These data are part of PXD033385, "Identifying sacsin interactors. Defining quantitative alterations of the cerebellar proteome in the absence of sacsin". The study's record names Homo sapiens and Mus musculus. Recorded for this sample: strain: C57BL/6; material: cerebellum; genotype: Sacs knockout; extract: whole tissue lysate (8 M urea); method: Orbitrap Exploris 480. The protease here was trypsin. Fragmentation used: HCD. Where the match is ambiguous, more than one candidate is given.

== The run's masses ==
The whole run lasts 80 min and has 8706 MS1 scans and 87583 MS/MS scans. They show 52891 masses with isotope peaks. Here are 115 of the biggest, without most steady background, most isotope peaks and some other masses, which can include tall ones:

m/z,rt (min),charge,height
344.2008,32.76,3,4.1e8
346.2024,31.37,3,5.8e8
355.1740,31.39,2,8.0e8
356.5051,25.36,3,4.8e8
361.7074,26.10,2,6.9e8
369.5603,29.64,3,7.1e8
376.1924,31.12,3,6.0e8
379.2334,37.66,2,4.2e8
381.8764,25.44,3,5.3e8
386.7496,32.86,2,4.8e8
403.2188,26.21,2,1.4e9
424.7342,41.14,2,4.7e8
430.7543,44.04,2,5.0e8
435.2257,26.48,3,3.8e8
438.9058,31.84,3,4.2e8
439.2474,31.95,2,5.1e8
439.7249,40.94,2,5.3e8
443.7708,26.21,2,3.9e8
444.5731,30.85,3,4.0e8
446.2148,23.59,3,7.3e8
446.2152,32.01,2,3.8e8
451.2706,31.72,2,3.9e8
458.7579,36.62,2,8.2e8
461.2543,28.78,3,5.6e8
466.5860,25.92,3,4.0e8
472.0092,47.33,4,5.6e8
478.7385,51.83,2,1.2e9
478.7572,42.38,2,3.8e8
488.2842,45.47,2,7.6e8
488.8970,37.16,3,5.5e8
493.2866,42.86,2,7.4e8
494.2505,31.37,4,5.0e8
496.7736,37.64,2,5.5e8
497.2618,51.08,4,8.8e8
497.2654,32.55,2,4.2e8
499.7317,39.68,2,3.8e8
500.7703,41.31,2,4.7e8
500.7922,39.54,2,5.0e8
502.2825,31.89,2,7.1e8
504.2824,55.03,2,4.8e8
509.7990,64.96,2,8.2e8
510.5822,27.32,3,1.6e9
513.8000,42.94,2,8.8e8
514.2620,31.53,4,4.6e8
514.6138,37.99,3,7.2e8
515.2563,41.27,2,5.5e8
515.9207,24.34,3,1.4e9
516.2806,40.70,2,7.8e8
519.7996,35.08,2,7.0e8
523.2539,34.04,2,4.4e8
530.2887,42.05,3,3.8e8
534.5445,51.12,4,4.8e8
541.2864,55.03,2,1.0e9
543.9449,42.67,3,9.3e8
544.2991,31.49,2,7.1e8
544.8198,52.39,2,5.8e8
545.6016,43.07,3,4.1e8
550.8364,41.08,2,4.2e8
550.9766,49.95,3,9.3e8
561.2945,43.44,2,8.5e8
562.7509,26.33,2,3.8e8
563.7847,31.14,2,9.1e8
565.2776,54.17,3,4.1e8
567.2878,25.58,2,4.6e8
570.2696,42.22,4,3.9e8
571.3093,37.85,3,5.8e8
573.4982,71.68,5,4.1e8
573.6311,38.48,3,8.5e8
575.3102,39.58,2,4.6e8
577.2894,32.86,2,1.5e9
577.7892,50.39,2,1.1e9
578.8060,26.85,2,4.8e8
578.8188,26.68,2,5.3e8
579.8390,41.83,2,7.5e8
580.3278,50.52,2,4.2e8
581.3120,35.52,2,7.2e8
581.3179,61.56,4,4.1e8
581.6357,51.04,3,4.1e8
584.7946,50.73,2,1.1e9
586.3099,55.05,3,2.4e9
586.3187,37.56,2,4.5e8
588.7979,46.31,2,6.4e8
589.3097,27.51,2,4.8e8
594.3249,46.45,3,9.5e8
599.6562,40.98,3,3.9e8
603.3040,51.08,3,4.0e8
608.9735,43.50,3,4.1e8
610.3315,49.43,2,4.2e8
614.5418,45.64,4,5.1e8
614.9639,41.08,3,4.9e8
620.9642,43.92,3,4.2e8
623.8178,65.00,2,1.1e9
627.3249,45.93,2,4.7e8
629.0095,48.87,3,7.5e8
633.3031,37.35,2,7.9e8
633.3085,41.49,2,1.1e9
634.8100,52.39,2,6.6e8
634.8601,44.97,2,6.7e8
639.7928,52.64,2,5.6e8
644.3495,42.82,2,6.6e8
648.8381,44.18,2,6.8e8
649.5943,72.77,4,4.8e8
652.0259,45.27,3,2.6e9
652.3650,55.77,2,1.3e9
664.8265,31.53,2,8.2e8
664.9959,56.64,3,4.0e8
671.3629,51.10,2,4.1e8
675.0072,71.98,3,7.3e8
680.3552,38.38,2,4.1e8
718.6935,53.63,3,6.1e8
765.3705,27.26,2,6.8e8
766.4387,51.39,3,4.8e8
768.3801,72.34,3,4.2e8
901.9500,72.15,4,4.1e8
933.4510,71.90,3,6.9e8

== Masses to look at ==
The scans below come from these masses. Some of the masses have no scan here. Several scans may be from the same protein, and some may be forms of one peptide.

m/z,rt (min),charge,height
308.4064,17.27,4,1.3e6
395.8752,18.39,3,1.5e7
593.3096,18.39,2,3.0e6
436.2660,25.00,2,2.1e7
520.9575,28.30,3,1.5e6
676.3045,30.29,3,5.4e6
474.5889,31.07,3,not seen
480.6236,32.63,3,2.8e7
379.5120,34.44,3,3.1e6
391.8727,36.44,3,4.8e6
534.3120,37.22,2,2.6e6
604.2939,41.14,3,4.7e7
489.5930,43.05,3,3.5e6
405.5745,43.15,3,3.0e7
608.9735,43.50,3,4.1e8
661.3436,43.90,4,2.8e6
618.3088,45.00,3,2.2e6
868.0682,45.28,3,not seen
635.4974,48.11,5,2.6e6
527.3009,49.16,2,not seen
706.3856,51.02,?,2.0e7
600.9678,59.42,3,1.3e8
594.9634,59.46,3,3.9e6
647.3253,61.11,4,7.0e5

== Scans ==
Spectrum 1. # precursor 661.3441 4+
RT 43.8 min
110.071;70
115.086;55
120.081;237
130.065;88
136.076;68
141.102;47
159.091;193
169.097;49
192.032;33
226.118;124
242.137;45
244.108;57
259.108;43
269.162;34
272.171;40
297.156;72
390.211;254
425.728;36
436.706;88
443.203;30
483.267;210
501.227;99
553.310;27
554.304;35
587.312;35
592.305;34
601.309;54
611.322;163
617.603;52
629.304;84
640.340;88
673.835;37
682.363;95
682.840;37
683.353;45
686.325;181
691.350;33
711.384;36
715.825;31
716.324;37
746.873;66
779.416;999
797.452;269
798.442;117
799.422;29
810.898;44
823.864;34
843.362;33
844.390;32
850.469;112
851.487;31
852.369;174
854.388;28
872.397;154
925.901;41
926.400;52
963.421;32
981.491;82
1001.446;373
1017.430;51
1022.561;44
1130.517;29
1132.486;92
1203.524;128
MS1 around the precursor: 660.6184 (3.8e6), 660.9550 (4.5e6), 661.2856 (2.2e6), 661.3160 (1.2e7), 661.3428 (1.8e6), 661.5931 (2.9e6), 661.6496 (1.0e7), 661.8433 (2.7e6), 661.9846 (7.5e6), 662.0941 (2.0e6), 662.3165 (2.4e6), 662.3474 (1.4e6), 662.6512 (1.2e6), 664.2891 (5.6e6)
Peak assignments: 272.171 (y2), 587.312 (y5), 797.452 (y7), 1022.561 (y9), 601.309 (b11++), 682.840 (b12++), 746.873 (b13++), 810.898 (b14++), 592.305 (b11-H2O++), 673.835 (b12-H2O++), 110.071 (immonium H), 120.081 (immonium F), 136.076 (immonium Y)
Putative peptide: LGHSPPHVQFTYQQPQPLSVEPR (prob. 90%)
From: Plexin-B2 (Plxnb2, B2RXS4)
Likely interfering peptide: HAAYSVGWEMAPAGAPGPGR [z=3] - 443.203 (b4), 483.267 (y5), 554.304 (y6), 611.322 (y7), 629.304 (b6), 682.363 (y8), 686.325 (b7), 779.416 (y9), 981.491 (y11), 1001.446 (b9), 1132.486 (b10), 1203.524 (b11)

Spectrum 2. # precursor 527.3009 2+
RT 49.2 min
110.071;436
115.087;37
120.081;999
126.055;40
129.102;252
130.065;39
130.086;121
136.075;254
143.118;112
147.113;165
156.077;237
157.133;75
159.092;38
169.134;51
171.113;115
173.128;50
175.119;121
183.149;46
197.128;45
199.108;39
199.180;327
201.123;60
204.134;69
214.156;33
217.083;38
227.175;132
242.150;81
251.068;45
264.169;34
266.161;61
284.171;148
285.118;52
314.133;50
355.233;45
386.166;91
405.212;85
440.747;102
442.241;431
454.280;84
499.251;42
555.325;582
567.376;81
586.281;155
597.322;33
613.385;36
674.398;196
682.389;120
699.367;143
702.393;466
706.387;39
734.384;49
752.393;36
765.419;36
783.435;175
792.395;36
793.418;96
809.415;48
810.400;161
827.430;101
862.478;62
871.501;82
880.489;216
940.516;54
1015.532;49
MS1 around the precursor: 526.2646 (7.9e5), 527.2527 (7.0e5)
Peak assignments: 156.077 (y1), 285.118 (y2), 386.166 (y3), 499.251 (y4), 586.281 (y5), 699.367 (y6), 827.430 (y7), 940.516 (y8), 227.175 (b2), 355.233 (b3), 809.415 (y7-H2O), 810.400 (y7-NH3), 405.212 (y7-H2O++), 199.180 (a2), 110.071 (immonium H)
Putative peptide: ILQLSLTEH (prob. 99%)
From: Ankyrin repeat domain-containing protein 13D (Ankrd13d, Q6PD24)
Likely interfering peptide: ARVDLFPTDIGLHK [z=3] - 147.113 (y1), 284.171 (y2), 442.241 (b4), 454.280 (y4), 555.325 (b5), 682.389 (y6), 702.393 (b6), 783.435 (y7), 880.489 (y8)

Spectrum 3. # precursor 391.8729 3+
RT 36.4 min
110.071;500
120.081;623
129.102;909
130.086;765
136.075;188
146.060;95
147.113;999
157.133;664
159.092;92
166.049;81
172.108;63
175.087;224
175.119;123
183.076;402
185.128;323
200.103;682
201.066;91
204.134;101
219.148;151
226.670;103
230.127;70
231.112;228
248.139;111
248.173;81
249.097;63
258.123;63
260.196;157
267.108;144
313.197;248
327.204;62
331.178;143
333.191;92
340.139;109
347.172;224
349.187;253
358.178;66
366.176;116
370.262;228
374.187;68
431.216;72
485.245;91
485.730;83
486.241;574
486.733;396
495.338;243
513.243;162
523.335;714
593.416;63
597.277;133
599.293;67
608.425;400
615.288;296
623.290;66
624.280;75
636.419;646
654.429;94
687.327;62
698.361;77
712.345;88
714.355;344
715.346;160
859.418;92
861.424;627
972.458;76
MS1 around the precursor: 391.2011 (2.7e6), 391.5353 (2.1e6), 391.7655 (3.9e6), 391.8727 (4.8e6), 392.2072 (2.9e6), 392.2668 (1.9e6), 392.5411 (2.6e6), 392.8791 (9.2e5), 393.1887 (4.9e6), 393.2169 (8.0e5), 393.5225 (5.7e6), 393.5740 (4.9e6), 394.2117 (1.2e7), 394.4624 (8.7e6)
Peak assignments: 147.113 (y1), 349.187 (y2), 486.241 (y3), 615.288 (y4), 714.355 (y5), 861.424 (y6), 431.216 (y6++), 185.128 (b2), 129.102 (y1-H2O), 130.086 (y1-NH3), 331.178 (y2-H2O), 597.277 (y4-H2O), 972.458 (y7-NH3), 486.733 (y7-NH3++), 157.133 (a2), 172.108 (internal AQ-CO), 200.103 (internal AQ), 249.097 (internal EH-H2O), 267.108 (internal EH), 340.139 (internal HW(+15.99)), 347.172 (internal AQF), 366.176 (internal VEH), 513.243 (internal FVEH), 110.071 (immonium H), 120.081 (immonium F), 159.092 (immonium W)
Putative peptide: LAQFVEHW(+15.99)K (prob. 75%)
From: Spectrin alpha chain, non-erythrocytic 1 (Sptan1, P16546), if the peptide is right

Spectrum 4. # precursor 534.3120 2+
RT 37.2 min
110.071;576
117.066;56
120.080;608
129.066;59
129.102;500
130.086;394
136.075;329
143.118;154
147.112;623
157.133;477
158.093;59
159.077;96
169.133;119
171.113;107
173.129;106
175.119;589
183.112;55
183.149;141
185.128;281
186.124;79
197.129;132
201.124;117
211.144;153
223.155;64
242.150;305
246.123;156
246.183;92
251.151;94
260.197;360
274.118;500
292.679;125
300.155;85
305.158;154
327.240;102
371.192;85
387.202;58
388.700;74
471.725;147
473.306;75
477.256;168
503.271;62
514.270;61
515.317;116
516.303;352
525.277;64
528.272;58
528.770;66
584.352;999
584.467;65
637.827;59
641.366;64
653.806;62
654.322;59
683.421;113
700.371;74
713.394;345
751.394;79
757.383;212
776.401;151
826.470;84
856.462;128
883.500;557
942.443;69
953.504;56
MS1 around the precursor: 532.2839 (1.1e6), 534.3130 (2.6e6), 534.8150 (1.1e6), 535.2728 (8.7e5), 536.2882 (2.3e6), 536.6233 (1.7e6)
Peak assignments: 175.119 (y1), 584.352 (y6), 292.679 (y6++), 713.394 (y7), 826.470 (y8), 883.500 (y9), 185.128 (b2), 242.150 (b3), 158.093 (y1-NH3), 157.133 (a2), 300.155 (internal GLE)
Putative peptide: ALGLEPAAVAR (prob. 99%)
From: Immunity-related GTPase family Q protein (Irgq, Q8VIM9)

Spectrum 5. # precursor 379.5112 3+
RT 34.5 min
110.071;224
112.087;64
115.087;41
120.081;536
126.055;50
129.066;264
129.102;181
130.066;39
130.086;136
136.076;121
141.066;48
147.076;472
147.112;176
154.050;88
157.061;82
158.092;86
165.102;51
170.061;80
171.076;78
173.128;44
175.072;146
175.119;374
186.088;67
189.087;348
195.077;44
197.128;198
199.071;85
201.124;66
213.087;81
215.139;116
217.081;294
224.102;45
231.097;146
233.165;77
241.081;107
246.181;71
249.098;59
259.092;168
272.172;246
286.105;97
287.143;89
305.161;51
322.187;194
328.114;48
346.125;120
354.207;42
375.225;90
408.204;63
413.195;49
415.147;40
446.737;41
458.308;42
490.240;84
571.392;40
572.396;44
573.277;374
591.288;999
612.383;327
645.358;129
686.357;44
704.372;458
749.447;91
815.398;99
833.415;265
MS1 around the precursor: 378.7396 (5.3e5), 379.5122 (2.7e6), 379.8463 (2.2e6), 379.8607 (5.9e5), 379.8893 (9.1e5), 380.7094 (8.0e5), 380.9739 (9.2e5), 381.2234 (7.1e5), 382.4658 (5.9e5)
Peak assignments: 175.119 (y1), 322.187 (y2), 591.288 (y5), 704.372 (y6), 833.415 (y7), 175.072 (b2), 158.092 (y1-NH3), 305.161 (y2-NH3), 573.277 (y5-H2O), 287.143 (y5-H2O++), 686.357 (y6-H2O), 815.398 (y7-H2O), 408.204 (y7-H2O++), 157.061 (b2-H2O), 286.105 (b3-H2O), 415.147 (b4-H2O), 147.076 (a2), 141.066 (internal S(-18.01)A), 171.076 (internal ES(-18.01)-CO), 189.087 (internal SE-CO), 199.071 (internal ES(-18.01)), 217.081 (internal SE), 231.097 (internal EE-CO), 241.081 (internal EE-H2O), 259.092 (internal EE), 328.114 (internal SEE-H2O), 346.125 (internal SEE), 112.087 (immonium R-NH3), 120.081 (immonium F)
Putative peptide: SSEEIES(-18.01)AFR (prob. 50%) or SSEEIE(-18.01)SAFR (prob. 40%)
The doubt is over which residue is modified.
From: Spectrin alpha chain, non-erythrocytic 1 (Sptan1, P16546)

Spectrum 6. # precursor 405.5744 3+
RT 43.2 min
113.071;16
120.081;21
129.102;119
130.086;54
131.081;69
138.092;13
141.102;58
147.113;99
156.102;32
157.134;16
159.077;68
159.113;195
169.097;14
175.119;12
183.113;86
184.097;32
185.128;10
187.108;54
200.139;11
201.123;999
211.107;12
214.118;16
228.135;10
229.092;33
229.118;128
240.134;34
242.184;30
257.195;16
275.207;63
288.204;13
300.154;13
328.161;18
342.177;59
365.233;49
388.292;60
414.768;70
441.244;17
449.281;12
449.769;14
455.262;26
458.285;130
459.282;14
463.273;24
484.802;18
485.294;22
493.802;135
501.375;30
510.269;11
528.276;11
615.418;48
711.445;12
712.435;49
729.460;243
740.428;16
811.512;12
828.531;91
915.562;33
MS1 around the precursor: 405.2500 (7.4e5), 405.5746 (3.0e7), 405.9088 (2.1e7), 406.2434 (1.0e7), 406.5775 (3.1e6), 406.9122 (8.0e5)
Peak assignments: 147.113 (y1), 275.207 (y2), 388.292 (y3), 501.375 (y4), 615.418 (y5), 729.460 (y6), 365.233 (y6++), 828.531 (y7), 414.768 (y7++), 915.562 (y8), 458.285 (y8++), 493.802 (y9++), 229.118 (b2), 300.154 (b3), 129.102 (y1-H2O), 130.086 (y1-NH3), 257.195 (y2-H2O), 712.435 (y6-NH3), 449.281 (y8-H2O++), 449.769 (y8-NH3++), 484.802 (y9-H2O++), 485.294 (y9-NH3++), 211.107 (b2-H2O), 201.123 (a2), 131.081 (internal AS-CO), 157.134 (internal LA-CO), 159.077 (internal AS), 159.113 (internal SV-CO), 169.097 (internal SV-H2O), 185.128 (internal LA), 187.108 (internal SV), 200.139 (internal NL-CO), 214.118 (internal VN), 228.135 (internal NL), 229.092 (internal NN), 242.184 (internal LK), 328.161 (internal VNN), 342.177 (internal NNL), 441.244 (internal VNNL), 455.262 (internal NNLL)
Putative peptide: DLASVNNLLKK (prob. 99%)
From: Spectrin alpha chain, non-erythrocytic 1 (Sptan1, P16546)

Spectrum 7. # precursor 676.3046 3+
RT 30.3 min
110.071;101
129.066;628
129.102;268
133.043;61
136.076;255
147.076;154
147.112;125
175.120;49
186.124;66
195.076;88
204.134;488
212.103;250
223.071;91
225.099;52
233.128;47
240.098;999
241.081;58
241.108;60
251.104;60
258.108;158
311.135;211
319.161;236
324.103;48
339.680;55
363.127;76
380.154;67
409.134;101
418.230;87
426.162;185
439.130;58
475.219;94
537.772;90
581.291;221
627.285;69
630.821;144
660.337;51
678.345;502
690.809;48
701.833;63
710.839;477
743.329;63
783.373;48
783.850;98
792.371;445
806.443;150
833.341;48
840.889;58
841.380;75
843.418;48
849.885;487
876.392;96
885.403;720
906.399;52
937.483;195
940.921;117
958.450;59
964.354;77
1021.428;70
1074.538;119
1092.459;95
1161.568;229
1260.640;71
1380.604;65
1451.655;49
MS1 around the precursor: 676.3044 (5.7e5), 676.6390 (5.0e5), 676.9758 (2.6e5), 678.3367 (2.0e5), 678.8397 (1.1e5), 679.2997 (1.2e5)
Peak assignments: 147.112 (y1), 204.134 (y2), 319.161 (y3), 418.230 (y4), 581.291 (y5), 678.345 (y6), 339.680 (y6++), 806.443 (y7), 937.483 (y8), 1074.538 (y9), 537.772 (y9++), 1161.568 (y10), 1260.640 (y11), 630.821 (y11++), 710.839 (y12++), 792.371 (y13++), 849.885 (y14++), 885.403 (y15++), 258.108 (b2), 129.102 (y1-H2O), 186.124 (y2-H2O), 660.337 (y6-H2O), 701.833 (y12-H2O++), 783.373 (y13-H2O++), 783.850 (y13-NH3++), 876.392 (y15-H2O++), 940.921 (y16-NH3++), 240.098 (b2-H2O), 241.081 (b2-NH3), 311.135 (b3-H2O), 426.162 (b4-H2O), 225.099 (internal SH), 324.103 (internal YC(+57.02)), 439.130 (internal DYC(+57.02)), 475.219 (internal PYVD), 110.071 (immonium H), 133.043 (immonium C(cam)), 136.076 (immonium Y)
Putative peptide: EQADYC(+57.02)VSHMKPYVDGK (prob. 99%)
From: Spectrin alpha chain, non-erythrocytic 1 (Sptan1, P16546)

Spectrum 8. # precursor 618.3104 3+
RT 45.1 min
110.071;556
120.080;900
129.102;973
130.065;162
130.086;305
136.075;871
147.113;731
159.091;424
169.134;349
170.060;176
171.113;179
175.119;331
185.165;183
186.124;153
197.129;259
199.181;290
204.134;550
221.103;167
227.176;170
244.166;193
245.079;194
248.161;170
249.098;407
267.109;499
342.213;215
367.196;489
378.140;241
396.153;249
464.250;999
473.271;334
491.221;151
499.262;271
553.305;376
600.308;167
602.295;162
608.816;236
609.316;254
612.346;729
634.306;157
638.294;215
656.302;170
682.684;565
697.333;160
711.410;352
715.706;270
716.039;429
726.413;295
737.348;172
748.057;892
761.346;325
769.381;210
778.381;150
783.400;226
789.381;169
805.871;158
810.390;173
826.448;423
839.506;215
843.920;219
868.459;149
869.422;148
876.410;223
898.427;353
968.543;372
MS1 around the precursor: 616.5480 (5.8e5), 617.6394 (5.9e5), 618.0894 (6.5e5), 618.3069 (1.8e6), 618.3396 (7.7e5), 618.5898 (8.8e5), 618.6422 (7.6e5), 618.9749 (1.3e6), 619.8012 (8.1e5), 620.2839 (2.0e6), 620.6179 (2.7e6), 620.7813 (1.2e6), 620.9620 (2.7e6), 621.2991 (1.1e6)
Peak assignments: 147.113 (y1), 367.196 (y3), 464.250 (y4), 783.400 (y7), 898.427 (y8), 499.262 (b5), 612.346 (b6), 711.410 (b7), 826.448 (b8), 129.102 (y1-H2O), 130.086 (y1-NH3), 136.075 (immonium Y)
Putative peptide: AGRVDLVDES(+27.99)GYVPGYK (prob. 90%)
From: Tubulin polymerization-promoting protein (Tppp, Q7TQD2)

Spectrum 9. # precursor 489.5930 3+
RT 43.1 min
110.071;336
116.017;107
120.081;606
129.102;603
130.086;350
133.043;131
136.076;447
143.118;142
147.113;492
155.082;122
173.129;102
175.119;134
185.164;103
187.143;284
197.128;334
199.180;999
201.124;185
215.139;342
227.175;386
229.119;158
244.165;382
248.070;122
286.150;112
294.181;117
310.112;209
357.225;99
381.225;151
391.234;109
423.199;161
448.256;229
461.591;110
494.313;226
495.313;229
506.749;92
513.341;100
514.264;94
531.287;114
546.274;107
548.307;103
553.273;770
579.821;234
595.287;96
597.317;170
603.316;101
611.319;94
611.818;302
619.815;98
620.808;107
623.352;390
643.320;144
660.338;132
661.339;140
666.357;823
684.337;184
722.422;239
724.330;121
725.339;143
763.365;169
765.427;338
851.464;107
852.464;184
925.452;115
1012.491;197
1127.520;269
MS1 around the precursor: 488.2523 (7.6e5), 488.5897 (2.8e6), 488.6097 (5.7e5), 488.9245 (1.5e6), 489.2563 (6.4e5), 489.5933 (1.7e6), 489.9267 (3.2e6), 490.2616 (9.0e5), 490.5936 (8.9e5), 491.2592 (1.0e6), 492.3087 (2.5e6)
Peak assignments: 147.113 (y1), 244.165 (y2), 381.225 (y3), 553.273 (y5), 666.357 (y6), 765.427 (y7), 925.452 (y8), 1012.491 (y9), 506.749 (y9++), 1127.520 (y10), 620.808 (y11++), 227.175 (b2), 129.102 (y1-H2O), 130.086 (y1-NH3), 684.337 (b6-H2O), 199.180 (a2), 201.124 (internal LD-CO), 229.119 (internal LD), 248.070 (internal SC(+57.02)), 423.199 (internal IGDH), 110.071 (immonium H), 133.043 (immonium C(cam))
Putative peptide: LLLDSC(+57.02)VIGDHPK (prob. 99%)
From: Sodium- and chloride-dependent glycine transporter 2 (Slc6a5, Q761V0)
Likely interfering peptide: ELIREVEM(+15.99)GPFK [z=3] - 294.181 (y2), 391.234 (y3), 448.256 (y4), 595.287 (y5), 724.330 (y6)

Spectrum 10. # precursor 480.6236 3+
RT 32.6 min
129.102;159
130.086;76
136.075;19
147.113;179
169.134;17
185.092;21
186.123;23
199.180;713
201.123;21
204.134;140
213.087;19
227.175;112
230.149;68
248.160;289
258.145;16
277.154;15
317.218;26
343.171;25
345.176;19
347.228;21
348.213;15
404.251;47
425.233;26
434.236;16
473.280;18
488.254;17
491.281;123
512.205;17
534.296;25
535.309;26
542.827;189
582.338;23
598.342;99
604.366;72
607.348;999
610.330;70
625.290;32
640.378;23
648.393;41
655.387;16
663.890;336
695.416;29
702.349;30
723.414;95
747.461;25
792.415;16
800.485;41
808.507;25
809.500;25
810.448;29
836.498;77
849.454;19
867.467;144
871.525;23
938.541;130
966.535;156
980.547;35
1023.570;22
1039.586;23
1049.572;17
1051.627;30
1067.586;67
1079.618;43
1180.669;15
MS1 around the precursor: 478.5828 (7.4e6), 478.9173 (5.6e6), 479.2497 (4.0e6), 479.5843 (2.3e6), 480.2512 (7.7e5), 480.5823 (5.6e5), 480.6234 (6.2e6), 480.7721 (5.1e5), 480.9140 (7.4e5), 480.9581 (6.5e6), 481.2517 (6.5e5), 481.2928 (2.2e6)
Peak assignments: 147.113 (y1), 248.160 (y2), 347.228 (y3), 404.251 (y4), 491.281 (y5), 604.366 (y6), 800.485 (y8), 871.525 (y9), 542.827 (y11++), 607.348 (y12++), 663.890 (y13++), 227.175 (b2), 640.378 (b6), 836.498 (b8), 129.102 (y1-H2O), 130.086 (y1-NH3), 230.149 (y2-H2O), 598.342 (y12-H2O++), 199.180 (a2), 808.507 (a8), 201.123 (internal IS), 258.145 (internal ISG), 343.171 (internal EGR), 345.176 (internal SGVT)
Putative peptide: LIEGRAPVISGVTK (prob. 99%)
From: Tubulin polymerization-promoting protein (Tppp, Q7TQD2)

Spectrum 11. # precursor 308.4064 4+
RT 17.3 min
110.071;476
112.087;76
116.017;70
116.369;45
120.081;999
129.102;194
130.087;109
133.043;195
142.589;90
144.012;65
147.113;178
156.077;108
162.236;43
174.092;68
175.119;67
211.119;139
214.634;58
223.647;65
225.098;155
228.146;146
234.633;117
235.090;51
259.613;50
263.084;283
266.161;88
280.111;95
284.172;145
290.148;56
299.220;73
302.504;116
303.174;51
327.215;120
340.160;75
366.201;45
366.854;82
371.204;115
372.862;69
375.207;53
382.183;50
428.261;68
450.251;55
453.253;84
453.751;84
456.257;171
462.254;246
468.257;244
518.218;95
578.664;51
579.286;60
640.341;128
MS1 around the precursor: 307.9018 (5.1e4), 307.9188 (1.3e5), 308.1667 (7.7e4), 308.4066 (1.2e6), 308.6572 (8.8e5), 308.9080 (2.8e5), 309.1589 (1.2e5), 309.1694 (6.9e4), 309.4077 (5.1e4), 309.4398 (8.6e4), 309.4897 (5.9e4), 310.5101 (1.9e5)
Peak assignments: 147.113 (y1), 284.172 (y2), 142.589 (y2++), 371.204 (y3), 468.257 (y4), 234.633 (y4++), 462.254 (y8++), 382.183 (b6++), 129.102 (y1-H2O), 130.087 (y1-NH3), 266.161 (y2-H2O), 450.251 (y4-H2O), 579.286 (y5-H2O), 290.148 (y5-H2O++), 453.253 (y8-H2O++), 518.218 (b4-NH3), 259.613 (b4-NH3++), 133.043 (a1), 280.111 (a2), 225.098 (internal SH), 228.146 (internal AR), 327.215 (internal ARV), 456.257 (internal ARVE), 110.071 (immonium H), 112.087 (immonium R-NH3), 120.081 (immonium F), 453.751 (y8-H2O++ isotope)
Putative peptide: C(+57.02)FARVEPSHK (prob. 99%)
From: Sarcoplasmic/endoplasmic reticulum calcium ATPase 2 (Atp2a2, O55143) (or a close relative)

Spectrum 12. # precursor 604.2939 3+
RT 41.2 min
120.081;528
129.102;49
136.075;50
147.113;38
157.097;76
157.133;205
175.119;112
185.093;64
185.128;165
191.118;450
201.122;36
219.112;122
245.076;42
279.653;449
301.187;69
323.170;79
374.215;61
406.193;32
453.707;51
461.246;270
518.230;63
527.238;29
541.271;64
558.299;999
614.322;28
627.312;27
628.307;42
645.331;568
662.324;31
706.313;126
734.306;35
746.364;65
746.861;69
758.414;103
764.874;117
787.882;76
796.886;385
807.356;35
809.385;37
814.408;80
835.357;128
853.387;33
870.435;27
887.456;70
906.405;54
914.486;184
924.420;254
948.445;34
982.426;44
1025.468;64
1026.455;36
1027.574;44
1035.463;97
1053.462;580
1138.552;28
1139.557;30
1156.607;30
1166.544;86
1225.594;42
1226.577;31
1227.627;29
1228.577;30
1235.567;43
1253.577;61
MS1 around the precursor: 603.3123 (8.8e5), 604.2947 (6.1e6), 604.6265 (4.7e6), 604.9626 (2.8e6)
Peak assignments: 175.119 (y1), 374.215 (y3), 461.246 (y4), 558.299 (y5), 279.653 (y5++), 645.331 (y6), 323.170 (y6++), 758.414 (y7), 887.456 (y8), 746.364 (y13++), 796.886 (y14++), 219.112 (b2), 662.324 (b6), 809.385 (b7), 924.420 (b8), 1053.462 (b9), 527.238 (b9++), 1166.544 (b10), 1253.577 (b11), 541.271 (y5-NH3), 628.307 (y6-NH3), 787.882 (y14-H2O++), 906.405 (b8-H2O), 453.707 (b8-H2O++), 518.230 (b9-H2O++), 1235.567 (b11-H2O), 191.118 (a2), 1025.468 (a9), 1138.552 (a10), 157.097 (internal SP-CO), 185.093 (internal SP), 201.122 (internal LS), 245.076 (internal DE), 120.081 (immonium F), 746.861 (y13++ isotope), 1139.557 (a10 isotope)
Putative peptide: AFTGREFDELSPSAQR (prob. 99%)
From: Sarcoplasmic/endoplasmic reticulum calcium ATPase 2 (Atp2a2, O55143)
Likely interfering peptide: ALVGDEAELPC(+57.02)RISPGK [z=3] - 147.113 (y1), 185.128 (b2), 301.187 (y3), 914.486 (y8), 1027.574 (y9), 1156.607 (y10)

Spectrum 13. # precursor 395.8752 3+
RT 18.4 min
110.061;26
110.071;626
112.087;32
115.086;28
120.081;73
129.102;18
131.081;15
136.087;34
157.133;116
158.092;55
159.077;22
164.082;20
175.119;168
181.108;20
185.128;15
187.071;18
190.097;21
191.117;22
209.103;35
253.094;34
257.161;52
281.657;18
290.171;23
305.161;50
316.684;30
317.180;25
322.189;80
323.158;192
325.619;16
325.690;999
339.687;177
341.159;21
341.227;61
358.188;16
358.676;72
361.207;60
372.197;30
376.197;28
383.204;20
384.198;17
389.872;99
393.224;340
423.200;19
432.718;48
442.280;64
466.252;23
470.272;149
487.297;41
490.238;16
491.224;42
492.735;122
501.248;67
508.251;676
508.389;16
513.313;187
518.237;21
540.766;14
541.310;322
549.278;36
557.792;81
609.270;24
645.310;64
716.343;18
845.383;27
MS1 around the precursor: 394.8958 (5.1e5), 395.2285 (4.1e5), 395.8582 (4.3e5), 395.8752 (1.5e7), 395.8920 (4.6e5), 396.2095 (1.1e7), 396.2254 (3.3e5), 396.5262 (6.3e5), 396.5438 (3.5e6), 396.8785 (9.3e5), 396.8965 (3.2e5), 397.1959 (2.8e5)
Peak assignments: 175.119 (y1), 322.189 (y2), 393.224 (y3), 508.251 (y4), 645.310 (y5), 323.158 (y5++), 716.343 (y6), 358.676 (y6++), 845.383 (y7), 423.200 (y7++), 501.248 (y8++), 557.792 (y9++), 372.197 (y9+++), 185.128 (b2), 341.227 (b3), 470.272 (b4), 541.310 (b5), 339.687 (b6++), 432.718 (b8++), 158.092 (y1-NH3), 305.161 (y2-NH3), 376.197 (y3-NH3), 490.238 (y4-H2O), 491.224 (y4-NH3), 492.735 (y8-NH3++), 549.278 (y9-NH3++), 157.133 (a2), 442.280 (a4), 513.313 (a5), 389.872 (p-H2O+++), 159.077 (internal DA-CO), 181.108 (internal AH-CO), 187.071 (internal DA), 209.103 (internal AH), 253.094 (internal HD), 110.071 (immonium H), 112.087 (immonium R-NH3), 120.081 (immonium F)
Putative peptide: ALREAHDAFR (prob. 99%)
From: Spectrin alpha chain, non-erythrocytic 1 (Sptan1, P16546)

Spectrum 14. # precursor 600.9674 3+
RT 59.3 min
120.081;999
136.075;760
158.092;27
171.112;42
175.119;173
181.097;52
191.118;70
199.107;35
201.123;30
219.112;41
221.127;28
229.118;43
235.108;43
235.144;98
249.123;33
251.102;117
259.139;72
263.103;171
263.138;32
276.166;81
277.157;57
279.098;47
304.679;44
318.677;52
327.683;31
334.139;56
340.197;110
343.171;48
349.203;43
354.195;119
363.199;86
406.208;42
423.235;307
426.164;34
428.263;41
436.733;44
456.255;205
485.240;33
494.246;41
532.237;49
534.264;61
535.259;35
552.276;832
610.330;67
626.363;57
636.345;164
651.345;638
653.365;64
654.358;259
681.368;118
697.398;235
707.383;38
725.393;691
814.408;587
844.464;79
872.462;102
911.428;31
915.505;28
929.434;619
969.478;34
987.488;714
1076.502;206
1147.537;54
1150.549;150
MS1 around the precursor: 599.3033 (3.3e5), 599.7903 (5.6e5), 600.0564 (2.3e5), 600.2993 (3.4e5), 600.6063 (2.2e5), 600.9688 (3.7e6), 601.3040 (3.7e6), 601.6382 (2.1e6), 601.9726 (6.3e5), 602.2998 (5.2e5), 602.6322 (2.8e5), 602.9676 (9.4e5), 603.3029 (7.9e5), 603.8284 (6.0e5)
Peak assignments: 175.119 (y1), 276.166 (y2), 423.235 (y3), 552.276 (y4), 651.345 (y5), 814.408 (y6), 929.434 (y7), 1076.502 (y8), 1147.537 (y9), 343.171 (b3), 456.255 (b4), 277.157 (b5++), 654.358 (b6), 327.683 (b6++), 725.393 (b7), 363.199 (b7++), 872.462 (b8), 436.733 (b8++), 987.488 (b9), 494.246 (b9++), 1150.549 (b10), 158.092 (y1-NH3), 259.139 (y2-NH3), 406.208 (y3-NH3), 534.264 (y4-H2O), 911.428 (y7-H2O), 636.345 (b6-H2O), 318.677 (b6-H2O++), 707.383 (b7-H2O), 354.195 (b7-H2O++), 969.478 (b9-H2O), 485.240 (b9-H2O++), 428.263 (a4), 626.363 (a6), 697.398 (a7), 844.464 (a8), 171.112 (internal PT-CO), 181.097 (internal PT-H2O), 191.118 (internal AF-CO), 199.107 (internal PT), 201.123 (internal VE-CO), 219.112 (internal AF), 221.127 (internal FT-CO), 229.118 (internal VE), 235.108 (internal FD-CO), 235.144 (internal YV-CO), 249.123 (internal FT), 251.102 (internal DY-CO), 263.103 (internal FD), 263.138 (internal YV), 279.098 (internal DY), 334.139 (internal AFD), 426.164 (internal FDY), 532.237 (internal PTAFD), 120.081 (immonium F), 136.075 (immonium Y)
Putative peptide: GRELPTAFDYVEFTR (prob. 99%)
From: Spectrin alpha chain, non-erythrocytic 1 (Sptan1, P16546)

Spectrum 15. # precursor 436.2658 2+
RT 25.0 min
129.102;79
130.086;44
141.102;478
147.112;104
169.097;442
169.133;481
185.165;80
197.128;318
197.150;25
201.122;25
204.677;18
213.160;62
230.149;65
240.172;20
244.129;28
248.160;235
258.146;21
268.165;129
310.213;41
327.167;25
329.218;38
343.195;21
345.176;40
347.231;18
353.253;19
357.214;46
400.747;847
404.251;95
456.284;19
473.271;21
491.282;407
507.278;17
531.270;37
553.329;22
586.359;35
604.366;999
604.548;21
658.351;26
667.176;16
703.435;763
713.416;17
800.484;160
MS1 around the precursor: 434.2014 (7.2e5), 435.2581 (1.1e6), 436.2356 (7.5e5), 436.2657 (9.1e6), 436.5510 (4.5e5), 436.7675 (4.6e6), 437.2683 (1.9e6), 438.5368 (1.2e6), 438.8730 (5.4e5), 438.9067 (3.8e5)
Compared with scan 10, the neutral mass is about 568.33 Da lighter. Shared peaks include that scan's y1, y2, y3, y4, y5, y6 and y8. Moved by the same mass: that scan's b8 to 268.165 (b3 here).
Peak assignments: 147.112 (y1), 248.160 (y2), 347.231 (y3), 404.251 (y4), 491.282 (y5), 604.366 (y6), 703.435 (y7), 800.484 (y8), 400.747 (y8++), 169.097 (b2), 268.165 (b3), 129.102 (y1-H2O), 130.086 (y1-NH3), 230.149 (y2-H2O), 329.218 (y3-H2O), 473.271 (y5-H2O), 586.359 (y6-H2O), 141.102 (a2), 240.172 (a3), 169.133 (internal PV-CO), 185.165 (internal VI-CO), 197.128 (internal PV), 201.122 (internal IS), 213.160 (internal VI), 244.129 (internal SGV), 258.146 (internal ISG), 310.213 (internal PVI), 345.176 (internal SGVT), 357.214 (internal VISG)
Putative peptide: APVISGVTK (prob. 99%)
From: Tubulin polymerization-promoting protein (Tppp, Q7TQD2)

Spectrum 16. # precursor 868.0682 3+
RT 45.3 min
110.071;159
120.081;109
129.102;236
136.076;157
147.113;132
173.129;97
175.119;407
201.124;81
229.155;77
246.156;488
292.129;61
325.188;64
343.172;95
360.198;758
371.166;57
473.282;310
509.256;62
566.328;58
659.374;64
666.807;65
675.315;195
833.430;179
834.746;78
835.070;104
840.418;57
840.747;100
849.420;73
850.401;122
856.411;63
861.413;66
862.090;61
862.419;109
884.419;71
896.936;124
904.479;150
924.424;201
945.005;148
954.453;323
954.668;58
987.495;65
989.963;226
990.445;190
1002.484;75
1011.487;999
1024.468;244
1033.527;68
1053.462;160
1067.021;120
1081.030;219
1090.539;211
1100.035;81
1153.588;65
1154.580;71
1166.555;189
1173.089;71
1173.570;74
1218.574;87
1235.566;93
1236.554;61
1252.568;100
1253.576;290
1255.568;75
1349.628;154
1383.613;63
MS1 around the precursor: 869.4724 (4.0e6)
Against scan 12, the neutral mass is about 791.32 Da heavier. Shared peaks include that scan's b8, b9, b10, b11 and y1. Moved by the same mass, divided by the ion's charge: scan 12's y4 to 1252.568 (y11 here), y5 to 1349.628 (y12 here), y5++ to 675.315 (y12++ here).
Peak assignments: 175.119 (y1), 246.156 (y2), 360.198 (y3), 473.282 (y4), 1252.568 (y11), 1349.628 (y12), 675.315 (y12++), 924.424 (b8), 1053.462 (b9), 1166.555 (b10), 1253.576 (b11), 896.936 (b16++), 954.453 (b17++), 989.963 (b18++), 343.172 (y3-NH3), 1235.566 (b11-H2O), 1236.554 (b11-NH3), 666.807 (b12-H2O++), 173.129 (internal LS-CO), 201.124 (internal LS), 120.081 (immonium F)
Putative peptide: AFTGREFDELSPSAQRDAC(+47.98)LNAR (prob. 90%)
From: Sarcoplasmic/endoplasmic reticulum calcium ATPase 2 (Atp2a2, O55143)

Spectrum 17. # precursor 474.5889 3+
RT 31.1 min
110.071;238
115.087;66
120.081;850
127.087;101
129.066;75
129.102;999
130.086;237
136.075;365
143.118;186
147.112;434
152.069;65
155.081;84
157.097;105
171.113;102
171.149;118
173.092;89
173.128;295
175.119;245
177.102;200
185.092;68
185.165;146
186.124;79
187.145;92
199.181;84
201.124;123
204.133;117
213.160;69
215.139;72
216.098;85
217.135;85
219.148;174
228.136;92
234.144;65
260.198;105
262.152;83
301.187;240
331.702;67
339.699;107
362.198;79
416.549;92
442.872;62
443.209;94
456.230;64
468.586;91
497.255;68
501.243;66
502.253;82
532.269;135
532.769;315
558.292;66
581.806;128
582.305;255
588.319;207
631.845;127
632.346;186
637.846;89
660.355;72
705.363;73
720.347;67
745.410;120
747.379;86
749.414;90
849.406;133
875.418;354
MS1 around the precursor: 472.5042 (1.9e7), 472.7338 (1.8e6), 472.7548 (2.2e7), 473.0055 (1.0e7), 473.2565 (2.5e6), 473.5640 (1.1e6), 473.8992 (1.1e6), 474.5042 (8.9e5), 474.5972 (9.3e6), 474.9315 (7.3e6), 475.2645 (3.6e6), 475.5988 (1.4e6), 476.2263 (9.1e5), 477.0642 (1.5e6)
Peak assignments: 147.112 (y1), 204.133 (y2), 301.187 (y3), 558.292 (y5), 637.846 (y11++), 588.319 (b5), 497.255 (b8++), 129.102 (y1-H2O), 130.086 (y1-NH3), 186.124 (y2-H2O), 219.148 (a2), 468.586 (p-H2O+++), 120.081 (immonium F), 136.075 (immonium Y)
Putative peptide: FVARNYLEQPGK (prob. 99%)
From: Sarcoplasmic/endoplasmic reticulum calcium ATPase 2 (Atp2a2, O55143)

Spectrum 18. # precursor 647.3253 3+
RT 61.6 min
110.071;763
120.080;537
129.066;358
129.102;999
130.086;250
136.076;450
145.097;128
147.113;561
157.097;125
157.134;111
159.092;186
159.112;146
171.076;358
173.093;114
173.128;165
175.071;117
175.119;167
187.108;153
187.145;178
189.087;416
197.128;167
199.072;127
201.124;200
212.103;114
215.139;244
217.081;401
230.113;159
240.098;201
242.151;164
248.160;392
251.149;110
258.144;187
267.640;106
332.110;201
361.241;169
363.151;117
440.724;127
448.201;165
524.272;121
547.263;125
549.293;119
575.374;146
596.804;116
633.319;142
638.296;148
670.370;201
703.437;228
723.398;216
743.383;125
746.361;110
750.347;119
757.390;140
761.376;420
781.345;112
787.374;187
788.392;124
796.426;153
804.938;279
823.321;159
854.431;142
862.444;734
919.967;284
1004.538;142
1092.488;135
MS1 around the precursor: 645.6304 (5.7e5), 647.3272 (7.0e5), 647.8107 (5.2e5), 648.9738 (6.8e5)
Peak assignments: 147.113 (y1), 248.160 (y2), 361.241 (y3), 575.374 (y5), 703.437 (y6), 723.398 (y13++), 804.938 (y14++), 862.444 (y15++), 919.967 (y16++), 217.081 (b2), 332.110 (b3), 823.321 (b7), 129.102 (y1-H2O), 130.086 (y1-NH3), 796.426 (y14-NH3++), 199.072 (b2-H2O), 781.345 (b14-H2O++), 189.087 (a2), 136.076 (immonium Y)
Putative peptide: TDDYGRDLS(+27.99)SVQTLLTK (prob. 50%) or TDDYGRDLSS(+27.99)VQTLLTK (prob. 40%)
The doubt is over which residue is modified.
From: Spectrin alpha chain, non-erythrocytic 1 (Sptan1, P16546)

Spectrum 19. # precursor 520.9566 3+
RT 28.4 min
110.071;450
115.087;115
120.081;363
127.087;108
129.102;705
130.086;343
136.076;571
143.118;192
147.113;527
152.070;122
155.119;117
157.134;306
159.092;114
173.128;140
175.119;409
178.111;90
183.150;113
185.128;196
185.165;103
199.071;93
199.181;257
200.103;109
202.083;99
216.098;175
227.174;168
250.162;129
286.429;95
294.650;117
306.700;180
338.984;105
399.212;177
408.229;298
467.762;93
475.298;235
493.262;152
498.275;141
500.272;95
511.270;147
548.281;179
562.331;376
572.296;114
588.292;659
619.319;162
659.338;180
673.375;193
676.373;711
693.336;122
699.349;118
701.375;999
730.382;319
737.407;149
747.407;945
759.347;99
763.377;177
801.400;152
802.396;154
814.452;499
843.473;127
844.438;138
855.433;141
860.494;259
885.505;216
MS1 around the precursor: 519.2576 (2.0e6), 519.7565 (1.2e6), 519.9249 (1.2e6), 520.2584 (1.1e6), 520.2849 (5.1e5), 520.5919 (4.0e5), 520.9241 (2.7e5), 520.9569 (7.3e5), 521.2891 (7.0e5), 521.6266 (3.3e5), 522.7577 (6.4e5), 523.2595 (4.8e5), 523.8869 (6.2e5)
Peak assignments: 147.113 (y1), 475.298 (y4), 562.331 (y5), 676.373 (y6), 747.407 (y7), 860.494 (y8), 588.292 (b4), 294.650 (b4++), 701.375 (b5), 814.452 (b6), 885.505 (b7), 500.272 (b8++), 129.102 (y1-H2O), 130.086 (y1-NH3), 659.338 (y6-NH3), 730.382 (y7-NH3), 843.473 (y8-NH3), 673.375 (a5), 157.134 (internal LA-CO), 185.128 (internal LA), 199.181 (internal LL-CO), 202.083 (internal NS), 227.174 (internal LL), 159.092 (immonium W)
Putative peptide: RW(+15.99)TQLLANSATRK (prob. 70%)
From: Spectrin alpha chain, non-erythrocytic 1 (Sptan1, P16546), if the peptide is right

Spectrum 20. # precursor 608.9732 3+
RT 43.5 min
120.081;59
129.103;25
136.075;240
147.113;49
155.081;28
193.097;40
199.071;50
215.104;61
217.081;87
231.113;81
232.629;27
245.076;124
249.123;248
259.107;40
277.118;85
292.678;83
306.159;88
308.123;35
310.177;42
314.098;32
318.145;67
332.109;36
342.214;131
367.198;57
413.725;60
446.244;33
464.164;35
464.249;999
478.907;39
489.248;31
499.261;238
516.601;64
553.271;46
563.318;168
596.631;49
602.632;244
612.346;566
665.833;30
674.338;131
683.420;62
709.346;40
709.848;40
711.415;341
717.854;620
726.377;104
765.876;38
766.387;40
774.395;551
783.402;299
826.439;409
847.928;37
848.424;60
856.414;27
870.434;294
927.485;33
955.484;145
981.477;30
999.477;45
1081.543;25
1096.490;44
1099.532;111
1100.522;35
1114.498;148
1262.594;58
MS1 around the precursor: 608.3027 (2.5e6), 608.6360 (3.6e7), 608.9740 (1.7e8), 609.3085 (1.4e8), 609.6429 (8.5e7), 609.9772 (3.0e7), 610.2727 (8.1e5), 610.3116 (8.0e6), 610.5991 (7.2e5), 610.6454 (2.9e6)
Relative to scan 8, the neutral mass is about 28.01 Da lighter. Recurring here: that scan's b5, b6, b7, b8, y1, y3, y4 and y7. Moved by the same mass: that scan's y8 to 870.434.
Peak assignments: 147.113 (y1), 310.177 (y2), 367.198 (y3), 464.249 (y4), 232.629 (y4++), 563.318 (y5), 726.377 (y6), 783.402 (y7), 870.434 (y8), 999.477 (y9), 1114.498 (y10), 499.261 (b5), 612.346 (b6), 711.415 (b7), 826.439 (b8), 413.725 (b8++), 955.484 (b9), 1099.532 (b11), 1262.594 (b12), 129.103 (y1-H2O), 709.346 (y6-NH3), 981.477 (y9-H2O), 1096.490 (y10-H2O), 683.420 (a7), 927.485 (a9), 155.081 (internal PG), 199.071 (internal ES-H2O), 215.104 (internal VD), 217.081 (internal ES), 245.076 (internal DE), 308.123 (internal SGY), 314.098 (internal DES-H2O), 318.145 (internal PGY), 332.109 (internal DES), 136.075 (immonium Y)
Putative peptide: AGRVDLVDESGYVPGYK (prob. 99%)
From: Tubulin polymerization-promoting protein (Tppp, Q7TQD2)

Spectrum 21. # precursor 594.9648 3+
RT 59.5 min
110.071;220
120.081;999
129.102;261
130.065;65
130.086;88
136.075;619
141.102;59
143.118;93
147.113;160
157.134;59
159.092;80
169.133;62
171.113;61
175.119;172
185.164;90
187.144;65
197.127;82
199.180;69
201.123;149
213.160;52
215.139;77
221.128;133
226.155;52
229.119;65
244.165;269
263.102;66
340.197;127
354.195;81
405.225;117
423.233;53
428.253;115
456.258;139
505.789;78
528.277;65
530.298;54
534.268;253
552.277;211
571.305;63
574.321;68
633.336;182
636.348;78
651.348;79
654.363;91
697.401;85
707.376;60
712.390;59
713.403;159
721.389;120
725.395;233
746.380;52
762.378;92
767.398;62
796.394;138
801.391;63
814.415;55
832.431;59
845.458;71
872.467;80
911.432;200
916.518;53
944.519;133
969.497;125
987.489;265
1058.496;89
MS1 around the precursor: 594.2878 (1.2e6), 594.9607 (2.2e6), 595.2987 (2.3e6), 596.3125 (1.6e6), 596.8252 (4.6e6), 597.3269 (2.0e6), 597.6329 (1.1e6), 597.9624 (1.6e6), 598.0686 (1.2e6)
Peak assignments: no ion series assigned
Putative peptide: unknown

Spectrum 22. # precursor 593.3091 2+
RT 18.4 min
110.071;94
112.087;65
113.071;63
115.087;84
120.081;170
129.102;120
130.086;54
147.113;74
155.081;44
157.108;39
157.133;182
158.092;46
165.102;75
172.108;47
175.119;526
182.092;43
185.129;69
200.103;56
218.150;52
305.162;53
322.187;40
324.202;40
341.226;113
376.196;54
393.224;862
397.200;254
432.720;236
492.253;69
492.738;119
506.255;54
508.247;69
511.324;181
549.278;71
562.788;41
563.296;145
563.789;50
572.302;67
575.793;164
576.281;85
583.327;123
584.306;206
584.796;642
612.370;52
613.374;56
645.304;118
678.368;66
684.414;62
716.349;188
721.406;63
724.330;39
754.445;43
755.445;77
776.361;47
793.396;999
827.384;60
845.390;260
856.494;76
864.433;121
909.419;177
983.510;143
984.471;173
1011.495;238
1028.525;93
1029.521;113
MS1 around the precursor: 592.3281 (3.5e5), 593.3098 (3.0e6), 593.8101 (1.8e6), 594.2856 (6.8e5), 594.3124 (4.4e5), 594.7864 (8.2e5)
Same neutral mass as scan 13, in a different charge state and at about the same time. Shared peaks include that scan's b8++, y1, y2, y3, y4, y5, y6 and y7.
Peak assignments: 175.119 (y1), 322.187 (y2), 393.224 (y3), 508.247 (y4), 645.304 (y5), 716.349 (y6), 845.390 (y7), 185.129 (b2), 341.226 (b3), 678.368 (b6), 793.396 (b7), 397.200 (b7++), 864.433 (b8), 432.720 (b8++), 1011.495 (b9), 506.255 (b9++), 157.108 (y1-H2O), 158.092 (y1-NH3), 305.162 (y2-NH3), 376.196 (y3-NH3), 827.384 (y7-H2O), 984.471 (y8-NH3), 492.738 (y8-NH3++), 549.278 (y9-NH3++), 324.202 (b3-NH3), 776.361 (b7-NH3), 157.133 (a2), 983.510 (a9), 584.306 (p-H2O++), 584.796 (p-NH3++), 110.071 (immonium H), 112.087 (immonium R-NH3), 120.081 (immonium F)
Putative peptide: ALREAHDAFR (prob. 99%)
From: Spectrin alpha chain, non-erythrocytic 1 (Sptan1, P16546)

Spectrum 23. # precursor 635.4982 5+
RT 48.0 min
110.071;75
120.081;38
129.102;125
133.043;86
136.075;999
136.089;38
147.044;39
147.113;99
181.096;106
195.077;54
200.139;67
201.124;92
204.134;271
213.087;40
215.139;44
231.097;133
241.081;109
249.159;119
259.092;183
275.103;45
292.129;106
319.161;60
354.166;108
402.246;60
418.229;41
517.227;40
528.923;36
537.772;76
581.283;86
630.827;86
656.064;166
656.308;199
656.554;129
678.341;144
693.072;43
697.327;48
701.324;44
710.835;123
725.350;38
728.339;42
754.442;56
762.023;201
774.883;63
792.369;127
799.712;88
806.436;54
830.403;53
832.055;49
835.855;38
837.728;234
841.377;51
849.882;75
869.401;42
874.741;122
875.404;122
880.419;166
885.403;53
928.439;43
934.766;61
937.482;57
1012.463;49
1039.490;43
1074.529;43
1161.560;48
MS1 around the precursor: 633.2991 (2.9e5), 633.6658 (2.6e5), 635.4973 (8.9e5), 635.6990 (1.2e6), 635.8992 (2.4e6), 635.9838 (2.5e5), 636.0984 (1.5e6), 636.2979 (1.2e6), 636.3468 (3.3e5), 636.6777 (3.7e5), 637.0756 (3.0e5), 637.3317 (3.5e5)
Against scan 7, the neutral mass is about 1146.56 Da heavier. Shared peaks include scan 7's y9, y9++, y10, y11++, y12++, y13++, y14++ and y15++.
Peak assignments: 147.113 (y1), 204.134 (y2), 319.161 (y3), 418.229 (y4), 581.283 (y5), 678.341 (y6), 806.436 (y7), 937.482 (y8), 1074.529 (y9), 537.772 (y9++), 1161.560 (y10), 630.827 (y11++), 710.835 (y12++), 792.369 (y13++), 849.882 (y14++), 885.403 (y15++), 728.339 (y18+++), 762.023 (y19+++), 799.712 (y20+++), 837.728 (y21+++), 880.419 (y22+++), 934.766 (y23+++), 259.092 (b2), 129.102 (y1-H2O), 841.377 (y14-NH3++), 241.081 (b2-H2O), 354.166 (b3-H2O), 517.227 (b4-H2O), 231.097 (a2), 215.139 (internal LT), 292.129 (internal YQ), 110.071 (immonium H), 133.043 (immonium C(cam)), 136.075 (immonium Y)
Putative peptide: EELYQNLTREQADYC(+57.02)VSHMKPYVDGK (prob. 99%)
From: Spectrin alpha chain, non-erythrocytic 1 (Sptan1, P16546)

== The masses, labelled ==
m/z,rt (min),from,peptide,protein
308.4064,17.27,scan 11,C(+57.02)FARVEPSHK,Atp2a2 (or a close relative)
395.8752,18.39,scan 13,ALREAHDAFR,Sptan1
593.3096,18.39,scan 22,ALREAHDAFR,Sptan1
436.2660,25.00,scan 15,APVISGVTK,Tppp
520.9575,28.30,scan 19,RW(+15.99)TQLLANSATRK (uncertain),"Sptan1, if the peptide is right"
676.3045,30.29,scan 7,EQADYC(+57.02)VSHMKPYVDGK,Sptan1
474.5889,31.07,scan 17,FVARNYLEQPGK,Atp2a2
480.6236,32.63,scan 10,LIEGRAPVISGVTK,Tppp
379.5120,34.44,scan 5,SSEEIES(-18.01)AFR (site uncertain),Sptan1
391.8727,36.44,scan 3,LAQFVEHW(+15.99)K (uncertain),"Sptan1, if the peptide is right"
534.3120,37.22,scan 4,ALGLEPAAVAR,Irgq
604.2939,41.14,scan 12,AFTGREFDELSPSAQR,Atp2a2
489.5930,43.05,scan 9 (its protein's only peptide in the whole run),LLLDSC(+57.02)VIGDHPK,Slc6a5 (rests on one peptide)
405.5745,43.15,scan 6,DLASVNNLLKK,Sptan1
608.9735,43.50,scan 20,AGRVDLVDESGYVPGYK,Tppp
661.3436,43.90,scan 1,LGHSPPHVQFTYQQPQPLSVEPR,Plxnb2
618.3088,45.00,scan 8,AGRVDLVDES(+27.99)GYVPGYK,Tppp
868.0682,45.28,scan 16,AFTGREFDELSPSAQRDAC(+47.98)LNAR,Atp2a2
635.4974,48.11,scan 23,EELYQNLTREQADYC(+57.02)VSHMKPYVDGK,Sptan1
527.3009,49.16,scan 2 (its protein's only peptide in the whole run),ILQLSLTEH,Ankrd13d (rests on one peptide)
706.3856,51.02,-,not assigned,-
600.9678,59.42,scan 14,GRELPTAFDYVEFTR,Sptan1
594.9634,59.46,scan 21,not assigned,-
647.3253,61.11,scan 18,TDDYGRDLS(+27.99)SVQTLLTK (site uncertain),Sptan1

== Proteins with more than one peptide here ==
- Scans 5, 6, 7, 13, 14, 18, 22 and 23: 7 peptides of Spectrin alpha chain, non-erythrocytic 1 (Sptan1, P16546). These scans cover residues 1689-1699, 2001-2017, 2128-2137, 2405-2414 and 2427-2467 of its 2472 residues. Scans 3 and 19 may belong here too.
- Scans 8, 10, 15 and 20: 3 peptides of Tubulin polymerization-promoting protein (Tppp, Q7TQD2). These scans cover residues 142-155 and 189-205 of its 218 residues.
- Scans 11, 12, 16 and 17: 4 peptides of Sarcoplasmic/endoplasmic reticulum calcium ATPase 2 (Atp2a2, O55143). These scans cover residues 651-683 and 985-996 of its 1044 residues. 1 of the peptides could also come from a close relative.